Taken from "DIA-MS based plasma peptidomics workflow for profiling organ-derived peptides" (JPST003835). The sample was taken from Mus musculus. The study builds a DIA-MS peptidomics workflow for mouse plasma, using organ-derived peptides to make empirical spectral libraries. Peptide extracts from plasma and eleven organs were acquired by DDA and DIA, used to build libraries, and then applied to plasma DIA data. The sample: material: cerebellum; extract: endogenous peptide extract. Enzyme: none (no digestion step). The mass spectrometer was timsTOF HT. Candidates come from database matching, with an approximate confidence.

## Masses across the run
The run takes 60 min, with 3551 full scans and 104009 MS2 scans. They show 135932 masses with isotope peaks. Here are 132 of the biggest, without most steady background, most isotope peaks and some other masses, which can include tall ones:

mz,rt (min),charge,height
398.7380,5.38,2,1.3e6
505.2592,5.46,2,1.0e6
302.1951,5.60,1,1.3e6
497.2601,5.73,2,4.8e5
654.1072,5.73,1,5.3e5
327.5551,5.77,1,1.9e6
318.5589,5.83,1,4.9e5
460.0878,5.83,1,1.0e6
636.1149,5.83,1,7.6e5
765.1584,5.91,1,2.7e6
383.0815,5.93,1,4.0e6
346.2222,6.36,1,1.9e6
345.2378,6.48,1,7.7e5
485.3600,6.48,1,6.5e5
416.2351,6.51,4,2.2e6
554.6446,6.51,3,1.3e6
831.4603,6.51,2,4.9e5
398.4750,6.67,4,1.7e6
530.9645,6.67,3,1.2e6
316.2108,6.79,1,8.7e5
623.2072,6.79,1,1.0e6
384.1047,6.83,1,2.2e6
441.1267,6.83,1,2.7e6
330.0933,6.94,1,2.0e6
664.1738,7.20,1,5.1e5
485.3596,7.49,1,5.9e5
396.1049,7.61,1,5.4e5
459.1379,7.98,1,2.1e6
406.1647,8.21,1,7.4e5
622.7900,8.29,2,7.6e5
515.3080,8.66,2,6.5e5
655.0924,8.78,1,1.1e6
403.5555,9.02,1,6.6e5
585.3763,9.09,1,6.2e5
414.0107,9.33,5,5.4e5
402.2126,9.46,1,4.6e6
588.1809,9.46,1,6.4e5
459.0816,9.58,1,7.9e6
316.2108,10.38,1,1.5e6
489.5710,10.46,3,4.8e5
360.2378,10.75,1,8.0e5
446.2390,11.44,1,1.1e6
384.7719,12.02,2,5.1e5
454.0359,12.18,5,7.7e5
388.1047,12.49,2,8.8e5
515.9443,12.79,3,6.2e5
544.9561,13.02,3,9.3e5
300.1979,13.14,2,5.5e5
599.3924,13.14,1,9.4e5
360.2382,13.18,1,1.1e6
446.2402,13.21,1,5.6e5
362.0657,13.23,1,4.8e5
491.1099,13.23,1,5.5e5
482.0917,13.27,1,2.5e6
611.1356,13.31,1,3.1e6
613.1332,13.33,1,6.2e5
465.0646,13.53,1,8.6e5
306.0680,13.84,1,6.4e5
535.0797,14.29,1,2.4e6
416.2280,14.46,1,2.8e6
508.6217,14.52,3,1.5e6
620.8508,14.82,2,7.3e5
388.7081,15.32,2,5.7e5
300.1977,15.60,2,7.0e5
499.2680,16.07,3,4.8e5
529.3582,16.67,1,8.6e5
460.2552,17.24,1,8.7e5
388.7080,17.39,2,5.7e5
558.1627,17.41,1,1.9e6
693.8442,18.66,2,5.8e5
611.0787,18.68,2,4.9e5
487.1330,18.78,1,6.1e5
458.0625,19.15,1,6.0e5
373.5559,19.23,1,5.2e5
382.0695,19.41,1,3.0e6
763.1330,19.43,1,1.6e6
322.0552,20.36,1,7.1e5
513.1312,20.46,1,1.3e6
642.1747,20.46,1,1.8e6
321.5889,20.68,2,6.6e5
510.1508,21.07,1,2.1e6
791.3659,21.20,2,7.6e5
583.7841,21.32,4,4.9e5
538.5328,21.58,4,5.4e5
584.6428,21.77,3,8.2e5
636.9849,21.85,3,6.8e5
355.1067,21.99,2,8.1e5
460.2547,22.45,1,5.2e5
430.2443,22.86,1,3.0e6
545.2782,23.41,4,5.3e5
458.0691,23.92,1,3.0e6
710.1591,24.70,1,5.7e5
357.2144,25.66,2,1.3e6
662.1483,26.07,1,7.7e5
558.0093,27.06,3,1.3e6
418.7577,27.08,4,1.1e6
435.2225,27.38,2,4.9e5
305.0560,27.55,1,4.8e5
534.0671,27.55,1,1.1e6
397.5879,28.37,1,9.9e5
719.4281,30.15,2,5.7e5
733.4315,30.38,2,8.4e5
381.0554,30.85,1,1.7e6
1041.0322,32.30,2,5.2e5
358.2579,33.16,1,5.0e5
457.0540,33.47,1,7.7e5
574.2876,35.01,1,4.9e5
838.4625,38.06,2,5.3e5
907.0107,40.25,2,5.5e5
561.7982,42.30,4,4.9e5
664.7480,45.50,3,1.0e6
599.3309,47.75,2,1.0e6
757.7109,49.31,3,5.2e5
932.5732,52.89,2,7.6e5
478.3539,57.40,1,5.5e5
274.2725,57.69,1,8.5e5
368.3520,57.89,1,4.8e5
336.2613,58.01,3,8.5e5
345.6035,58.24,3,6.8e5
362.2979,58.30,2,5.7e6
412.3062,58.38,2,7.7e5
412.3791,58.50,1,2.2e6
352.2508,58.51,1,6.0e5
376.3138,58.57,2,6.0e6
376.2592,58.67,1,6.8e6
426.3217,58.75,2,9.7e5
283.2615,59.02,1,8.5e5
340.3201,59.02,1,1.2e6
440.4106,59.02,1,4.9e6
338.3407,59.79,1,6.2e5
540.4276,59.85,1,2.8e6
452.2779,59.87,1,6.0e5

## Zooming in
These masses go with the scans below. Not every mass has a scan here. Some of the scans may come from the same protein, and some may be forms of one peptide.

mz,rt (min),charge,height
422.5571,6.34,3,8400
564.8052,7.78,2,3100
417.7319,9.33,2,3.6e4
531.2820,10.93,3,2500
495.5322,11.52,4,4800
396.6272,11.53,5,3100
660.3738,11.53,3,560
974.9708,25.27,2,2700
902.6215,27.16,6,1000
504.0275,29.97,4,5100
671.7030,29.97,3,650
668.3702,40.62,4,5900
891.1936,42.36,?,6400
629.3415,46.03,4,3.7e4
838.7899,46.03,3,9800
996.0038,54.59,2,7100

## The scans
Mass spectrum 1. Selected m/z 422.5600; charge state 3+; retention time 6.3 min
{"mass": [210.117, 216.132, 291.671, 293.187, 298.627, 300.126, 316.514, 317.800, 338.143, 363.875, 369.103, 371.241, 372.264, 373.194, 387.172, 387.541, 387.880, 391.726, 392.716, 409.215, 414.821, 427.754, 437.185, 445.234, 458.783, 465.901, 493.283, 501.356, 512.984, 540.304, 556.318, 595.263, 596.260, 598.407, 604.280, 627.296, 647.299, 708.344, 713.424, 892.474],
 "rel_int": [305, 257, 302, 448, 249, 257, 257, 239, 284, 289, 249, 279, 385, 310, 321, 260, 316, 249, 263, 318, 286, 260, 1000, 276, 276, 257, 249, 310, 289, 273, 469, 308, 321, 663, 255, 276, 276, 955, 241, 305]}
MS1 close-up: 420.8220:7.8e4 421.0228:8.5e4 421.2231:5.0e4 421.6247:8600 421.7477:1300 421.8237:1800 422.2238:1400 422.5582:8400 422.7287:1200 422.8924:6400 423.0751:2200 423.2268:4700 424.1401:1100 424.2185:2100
Potential peptides:
1. SASKAILGTHSGH [0.99]
Matched peaks: 300.126 is y3, 409.215 is internal LGTH, 437.185 is y4, 445.234 is b5, 540.304 is b6-H2O, 595.263 is y6, 708.344 is y7, 892.474 is y9

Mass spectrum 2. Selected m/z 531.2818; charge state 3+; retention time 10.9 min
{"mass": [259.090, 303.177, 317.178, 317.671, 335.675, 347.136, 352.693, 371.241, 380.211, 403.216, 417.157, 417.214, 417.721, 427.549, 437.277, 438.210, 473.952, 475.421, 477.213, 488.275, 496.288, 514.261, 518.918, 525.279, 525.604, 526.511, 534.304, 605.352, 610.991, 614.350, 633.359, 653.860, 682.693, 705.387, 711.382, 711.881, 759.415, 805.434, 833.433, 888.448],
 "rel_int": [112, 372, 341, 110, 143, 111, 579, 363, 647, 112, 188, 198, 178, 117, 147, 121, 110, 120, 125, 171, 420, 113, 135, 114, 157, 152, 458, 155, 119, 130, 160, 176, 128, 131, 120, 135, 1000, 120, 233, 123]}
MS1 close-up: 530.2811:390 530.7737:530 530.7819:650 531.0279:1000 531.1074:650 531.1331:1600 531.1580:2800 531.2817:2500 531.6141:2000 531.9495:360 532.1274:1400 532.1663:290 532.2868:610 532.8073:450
Potential peptides:
1. ERPIHAEPQYPVR [0.95]
Matched peaks: 317.178 is b5++, 352.693 is b6++, 371.241 is y3, 380.211 is y6++, 417.214 is b7++, 496.288 is b4, 525.279 is precursor-H2O+++, 525.604 is precursor-NH3+++, 534.304 is y4, 653.860 is y11++, 759.415 is y6, 805.434 is a7, 833.433 is b7, 888.448 is y7

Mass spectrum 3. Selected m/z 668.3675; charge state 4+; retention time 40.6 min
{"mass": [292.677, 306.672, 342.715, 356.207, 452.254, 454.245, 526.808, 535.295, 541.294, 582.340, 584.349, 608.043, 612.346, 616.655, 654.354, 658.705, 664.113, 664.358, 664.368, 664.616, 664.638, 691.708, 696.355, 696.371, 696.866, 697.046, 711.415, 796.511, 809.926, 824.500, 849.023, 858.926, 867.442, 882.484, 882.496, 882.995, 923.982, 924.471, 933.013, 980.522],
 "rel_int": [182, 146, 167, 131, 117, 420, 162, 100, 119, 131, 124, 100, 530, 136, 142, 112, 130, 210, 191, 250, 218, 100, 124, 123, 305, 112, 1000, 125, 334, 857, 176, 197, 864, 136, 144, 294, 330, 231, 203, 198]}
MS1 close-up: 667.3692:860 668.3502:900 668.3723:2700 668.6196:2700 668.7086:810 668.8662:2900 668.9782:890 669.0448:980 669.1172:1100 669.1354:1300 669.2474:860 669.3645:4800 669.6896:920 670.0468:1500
Potential peptides:
1. SGPRTLVLLDNLNVRDTHSLFFR [0.90]
Matched peaks: 306.672 is b6++, 356.207 is b7++, 454.245 is y7++, 526.808 is b10++, 582.340 is y4, 584.349 is a6, 612.346 is b6, 664.113 is precursor-NH3++++, 664.358 is precursor-NH3++++ isotope, 664.368 is precursor-NH3++++ isotope, 664.616 is precursor-NH3++++ 2nd isotope, 696.355 is y11++, 697.046 is b19+++, 711.415 is b7, 809.926 is y13++, 824.500 is b8, 858.926 is y14-NH3++, 867.442 is y14++, 882.496 is b16++, 882.995 is b16++ isotope, 923.982 is y15++, 933.013 is b17++, 980.522 is y16++

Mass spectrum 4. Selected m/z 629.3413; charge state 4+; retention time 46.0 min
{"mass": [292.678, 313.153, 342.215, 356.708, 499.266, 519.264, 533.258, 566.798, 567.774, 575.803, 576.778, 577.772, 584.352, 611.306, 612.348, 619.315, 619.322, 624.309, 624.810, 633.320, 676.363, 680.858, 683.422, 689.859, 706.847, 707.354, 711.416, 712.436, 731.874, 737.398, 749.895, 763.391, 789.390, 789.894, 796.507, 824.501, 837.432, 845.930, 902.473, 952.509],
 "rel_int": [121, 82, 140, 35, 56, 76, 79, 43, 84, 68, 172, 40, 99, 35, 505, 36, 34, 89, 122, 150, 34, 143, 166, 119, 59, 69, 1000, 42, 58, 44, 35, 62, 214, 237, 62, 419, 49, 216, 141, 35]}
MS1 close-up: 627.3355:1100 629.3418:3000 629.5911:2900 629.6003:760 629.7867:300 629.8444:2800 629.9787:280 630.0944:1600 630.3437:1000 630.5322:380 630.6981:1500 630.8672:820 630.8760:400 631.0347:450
Compared with scan 3, the neutral mass is about 156.10 Da lighter. Recurring here: scan 3's b6, b7 and b8. Moved by the same mass, divided by the ion's charge: scan 3's y13++ to 731.874 (y12++ here), y14++ to 789.390 (y13++ here), y15++ to 845.930 (y14++ here), y16++ to 902.473 (y15++ here).
Potential peptides:
1. SGPRTLVLLDNLNVRDTHSLFF [0.90]
Matched peaks: 313.153 is y2, 499.266 is b5, 584.352 is a6, 612.348 is b6, 683.422 is a7, 711.416 is b7, 731.874 is y12++, 789.390 is y13++, 789.894 is y13++ isotope, 796.507 is a8, 824.501 is b8, 845.930 is y14++, 902.473 is y15++

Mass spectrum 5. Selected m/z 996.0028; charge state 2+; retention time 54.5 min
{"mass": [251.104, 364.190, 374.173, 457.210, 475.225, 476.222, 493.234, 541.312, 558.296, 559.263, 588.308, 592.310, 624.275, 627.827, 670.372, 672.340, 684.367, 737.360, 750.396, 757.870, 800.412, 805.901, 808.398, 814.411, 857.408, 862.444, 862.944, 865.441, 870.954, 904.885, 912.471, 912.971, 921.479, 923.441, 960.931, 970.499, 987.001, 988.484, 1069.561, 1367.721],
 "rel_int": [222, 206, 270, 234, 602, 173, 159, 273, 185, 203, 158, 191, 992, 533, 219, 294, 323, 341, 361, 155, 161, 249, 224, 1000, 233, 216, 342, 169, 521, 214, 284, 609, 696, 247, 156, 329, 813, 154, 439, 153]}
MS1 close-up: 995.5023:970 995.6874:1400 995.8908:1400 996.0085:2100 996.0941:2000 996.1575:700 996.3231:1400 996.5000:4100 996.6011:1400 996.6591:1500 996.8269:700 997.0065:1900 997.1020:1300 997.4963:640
Potential peptides:
1. ALKNNSNDIVNAIMELTM [0.99]
Matched peaks: 251.104 is y2, 364.190 is y3, 374.173 is internal IME, 475.225 is y4-H2O, 493.234 is y4, 541.312 is b5, 592.310 is b11++, 624.275 is y5, 627.827 is b12++, 684.367 is b13++, 737.360 is y6, 805.901 is b15-NH3++, 808.398 is y7, 814.411 is b15++, 857.408 is b8, 862.444 is b16-NH3++, 862.944 is b16-NH3++ isotope, 870.954 is b16++, 912.471 is b17-H2O++, 912.971 is b17-NH3++, 921.479 is b17++, 970.499 is b9, 987.001 is precursor-H2O++, 1069.561 is b10, 1367.721 is b13

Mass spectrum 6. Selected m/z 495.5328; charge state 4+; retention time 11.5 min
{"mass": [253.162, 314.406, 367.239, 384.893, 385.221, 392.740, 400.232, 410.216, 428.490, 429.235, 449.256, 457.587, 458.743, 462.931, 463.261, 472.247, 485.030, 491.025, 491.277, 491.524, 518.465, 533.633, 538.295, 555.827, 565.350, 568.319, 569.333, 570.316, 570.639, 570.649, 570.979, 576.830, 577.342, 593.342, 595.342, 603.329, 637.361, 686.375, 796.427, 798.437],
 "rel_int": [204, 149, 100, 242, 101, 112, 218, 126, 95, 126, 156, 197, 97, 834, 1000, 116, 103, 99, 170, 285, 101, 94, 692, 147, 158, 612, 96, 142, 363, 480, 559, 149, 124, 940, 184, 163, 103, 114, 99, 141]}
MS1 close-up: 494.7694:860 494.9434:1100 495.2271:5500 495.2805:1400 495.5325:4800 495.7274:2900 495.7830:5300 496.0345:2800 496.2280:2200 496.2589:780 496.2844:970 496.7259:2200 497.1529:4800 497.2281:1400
Potential peptides:
1. LRPPEPHPRDRSGLVPR [0.90]
Matched peaks: 253.162 is b2-NH3, 367.239 is b3, 384.893 is y10+++, 392.740 is y7++, 462.931 is y12+++, 491.025 is precursor-H2O++++, 491.277 is precursor-NH3++++, 491.524 is precursor-NH3++++ isotope, 538.295 is y14+++, 565.350 is a5, 568.319 is y10-NH3++, 570.649 is y15+++, 570.979 is y15+++ isotope, 576.830 is y10++, 593.342 is b5, 796.427 is b14-NH3++, 798.437 is y14-NH3++

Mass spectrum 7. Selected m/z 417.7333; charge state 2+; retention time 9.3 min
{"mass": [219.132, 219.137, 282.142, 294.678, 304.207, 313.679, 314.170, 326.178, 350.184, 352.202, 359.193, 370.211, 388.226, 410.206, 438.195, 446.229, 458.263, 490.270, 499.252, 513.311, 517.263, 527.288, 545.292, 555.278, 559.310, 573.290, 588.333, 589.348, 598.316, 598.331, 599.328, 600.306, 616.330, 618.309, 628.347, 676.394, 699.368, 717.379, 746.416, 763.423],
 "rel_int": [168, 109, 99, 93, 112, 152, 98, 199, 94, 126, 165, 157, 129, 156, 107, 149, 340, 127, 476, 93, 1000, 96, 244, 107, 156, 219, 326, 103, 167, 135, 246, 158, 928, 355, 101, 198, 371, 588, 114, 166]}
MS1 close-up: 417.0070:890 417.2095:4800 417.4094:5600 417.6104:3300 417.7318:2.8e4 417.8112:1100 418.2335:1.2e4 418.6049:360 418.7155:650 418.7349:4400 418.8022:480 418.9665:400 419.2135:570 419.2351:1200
Potential peptides:
1. ASKTEVTV [0.99]
Matched peaks: 219.132 is y2, 350.184 is b7-H2O++, 359.193 is b7++, 370.211 is b4-H2O, 388.226 is b4, 446.229 is internal SKTE, 458.263 is internal KTEV, 499.252 is b5-H2O, 517.263 is b5, 588.333 is a6, 598.316 is b6-H2O, 616.330 is b6, 676.394 is y6, 699.368 is b7-H2O, 717.379 is b7, 763.423 is y7

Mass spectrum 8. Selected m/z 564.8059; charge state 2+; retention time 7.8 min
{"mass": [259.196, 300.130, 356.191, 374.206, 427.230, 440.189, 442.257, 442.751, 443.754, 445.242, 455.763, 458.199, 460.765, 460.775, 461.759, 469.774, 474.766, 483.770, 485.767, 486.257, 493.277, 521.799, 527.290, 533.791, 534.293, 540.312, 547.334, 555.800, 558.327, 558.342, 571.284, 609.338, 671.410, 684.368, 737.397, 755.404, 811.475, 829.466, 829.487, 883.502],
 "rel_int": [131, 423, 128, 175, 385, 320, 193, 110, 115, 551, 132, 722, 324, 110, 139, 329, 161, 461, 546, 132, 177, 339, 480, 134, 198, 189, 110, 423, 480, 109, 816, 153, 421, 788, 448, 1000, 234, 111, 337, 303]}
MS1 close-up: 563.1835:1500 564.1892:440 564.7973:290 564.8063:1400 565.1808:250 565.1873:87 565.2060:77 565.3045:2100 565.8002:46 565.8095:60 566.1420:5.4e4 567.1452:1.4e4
Against scan 1, this peptide measures about 137.06 Da lighter. Recurring here: that scan's b5. Shifted by that mass: scan 1's y4 to 300.130 (y3 here), y6 to 458.199 (y5 here), y7 to 571.284 (y6 here), y9 to 755.404 (y8 here).
Potential peptides:
1. SASKAILGTHSG [0.99]
Matched peaks: 300.130 is y3, 356.191 is b4-H2O, 374.206 is b4, 427.230 is b5-H2O, 440.189 is y5-H2O, 442.257 is y9++, 445.242 is b5, 458.199 is y5, 474.766 is b10-H2O++, 483.770 is b10++, 485.767 is y10++, 527.290 is b11++, 540.312 is b6-H2O, 555.800 is precursor-H2O++, 558.327 is b6, 571.284 is y6, 671.410 is b7, 684.368 is y7, 737.397 is y8-H2O, 755.404 is y8, 811.475 is b9-H2O, 829.487 is b9, 883.502 is y9

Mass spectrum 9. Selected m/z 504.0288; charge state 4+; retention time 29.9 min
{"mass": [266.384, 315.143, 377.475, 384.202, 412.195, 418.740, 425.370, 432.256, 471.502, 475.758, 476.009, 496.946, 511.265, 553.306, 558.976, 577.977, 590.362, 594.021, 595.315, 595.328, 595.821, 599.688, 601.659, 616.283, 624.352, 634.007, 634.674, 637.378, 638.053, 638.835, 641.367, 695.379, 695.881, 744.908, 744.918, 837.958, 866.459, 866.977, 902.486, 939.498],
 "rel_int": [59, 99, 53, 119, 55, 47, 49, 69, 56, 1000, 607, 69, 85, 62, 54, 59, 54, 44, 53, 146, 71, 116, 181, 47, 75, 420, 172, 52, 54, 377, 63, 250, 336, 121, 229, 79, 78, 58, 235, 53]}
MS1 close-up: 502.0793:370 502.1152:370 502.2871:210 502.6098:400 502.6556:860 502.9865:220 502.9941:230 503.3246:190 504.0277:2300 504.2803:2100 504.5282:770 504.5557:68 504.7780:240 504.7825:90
Potential peptides:
1. LPAGWVLSHLESYKKRE [0.99]
Matched peaks: 315.143 is internal AGW, 412.195 is internal PAGW, 432.256 is y3, 475.758 is y16++++, 476.009 is y16++++ isotope, 496.946 is y12+++, 511.265 is internal PAGWV, 558.976 is y13+++, 577.977 is y14+++, 595.315 is y9++, 595.821 is y9++ isotope, 601.659 is y15+++, 624.352 is b6, 634.007 is y16+++, 638.835 is y10++, 695.379 is y11++, 695.881 is y11++ isotope, 744.908 is y12++, 837.958 is y13++, 866.459 is y14++, 939.498 is y7

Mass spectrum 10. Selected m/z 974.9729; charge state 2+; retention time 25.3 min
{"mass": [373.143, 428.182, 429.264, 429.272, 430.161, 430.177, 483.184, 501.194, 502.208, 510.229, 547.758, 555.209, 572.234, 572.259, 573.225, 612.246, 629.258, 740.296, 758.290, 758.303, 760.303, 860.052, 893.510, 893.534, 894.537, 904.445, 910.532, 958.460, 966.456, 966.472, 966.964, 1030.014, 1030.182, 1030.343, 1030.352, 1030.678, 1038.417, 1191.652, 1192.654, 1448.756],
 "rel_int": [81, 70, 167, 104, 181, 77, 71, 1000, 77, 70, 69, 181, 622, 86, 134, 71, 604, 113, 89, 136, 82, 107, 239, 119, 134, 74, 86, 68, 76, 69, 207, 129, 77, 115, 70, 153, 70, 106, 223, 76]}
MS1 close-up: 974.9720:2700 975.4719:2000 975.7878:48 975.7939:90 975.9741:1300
Potential peptides:
1. (+42.01)-SEGNAAGEPSNPGGPRPLLS [0.90]
Matched peaks: 428.182 is internal EPSN, 429.272 is y4, 430.161 is b4, 483.184 is b5-H2O, 501.194 is b5, 510.229 is internal PSNPGG, 555.209 is b6-NH3, 572.234 is b6, 629.258 is b7, 740.296 is b8-H2O, 758.290 is b8, 893.510 is y9, 966.456 is precursor-NH3++, 1038.417 is b11-H2O, 1191.652 is y12, 1448.756 is y15

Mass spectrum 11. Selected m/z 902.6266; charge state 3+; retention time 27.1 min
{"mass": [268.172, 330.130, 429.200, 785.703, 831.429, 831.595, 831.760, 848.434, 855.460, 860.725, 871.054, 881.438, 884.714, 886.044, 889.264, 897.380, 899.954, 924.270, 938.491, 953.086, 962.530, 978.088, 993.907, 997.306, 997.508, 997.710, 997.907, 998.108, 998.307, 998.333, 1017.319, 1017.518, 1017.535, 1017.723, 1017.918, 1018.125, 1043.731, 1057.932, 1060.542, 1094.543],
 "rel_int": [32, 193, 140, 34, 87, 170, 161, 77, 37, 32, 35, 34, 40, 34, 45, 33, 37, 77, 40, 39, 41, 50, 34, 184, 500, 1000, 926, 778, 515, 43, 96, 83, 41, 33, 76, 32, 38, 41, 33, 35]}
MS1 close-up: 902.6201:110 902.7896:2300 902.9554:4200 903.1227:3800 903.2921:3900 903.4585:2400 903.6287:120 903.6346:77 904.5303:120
Potential peptides: unknown

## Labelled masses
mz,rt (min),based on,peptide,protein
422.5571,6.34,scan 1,SASKAILGTHSGH,Ptprn
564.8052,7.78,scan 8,SASKAILGTHSG,Ptprn
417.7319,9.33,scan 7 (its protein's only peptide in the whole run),ASKTEVTV,Shisa6 (rests on one peptide)
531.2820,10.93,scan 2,ERPIHAEPQYPVR,Cdh2
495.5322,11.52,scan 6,LRPPEPHPRDRSGLVPR,Ptprn
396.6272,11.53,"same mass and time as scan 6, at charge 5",LRPPEPHPRDRSGLVPR,Ptprn
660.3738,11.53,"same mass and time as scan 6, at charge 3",LRPPEPHPRDRSGLVPR,Ptprn
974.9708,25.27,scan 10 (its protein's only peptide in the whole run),(+42.01)-SEGNAAGEPSNPGGPRPLLS,Polr3d (rests on one peptide)
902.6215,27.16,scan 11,not assigned,-
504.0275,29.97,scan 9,LPAGWVLSHLESYKKRE,Cox8a
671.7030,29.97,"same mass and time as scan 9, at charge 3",LPAGWVLSHLESYKKRE,Cox8a
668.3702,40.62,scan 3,SGPRTLVLLDNLNVRDTHSLFFR,Ddost
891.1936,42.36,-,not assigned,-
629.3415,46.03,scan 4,SGPRTLVLLDNLNVRDTHSLFF,Ddost
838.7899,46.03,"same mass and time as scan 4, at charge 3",SGPRTLVLLDNLNVRDTHSLFF,Ddost
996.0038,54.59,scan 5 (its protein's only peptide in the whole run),ALKNNSNDIVNAIMELTM,Naca (rests on one peptide)

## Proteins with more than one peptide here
- Scans 1, 6 and 8: 3 peptides of Receptor-type tyrosine-protein phosphatase-like N (Ptprn, Q60673). These scans cover residues 119-135 and 247-259 of its 979 residues.
- Scans 3 and 4: 2 peptides of Dolichyl-diphosphooligosaccharide--protein glycosyltransferase 48 kDa subunit (Ddost, O54734). These scans cover residues 28-50 of its 441 residues.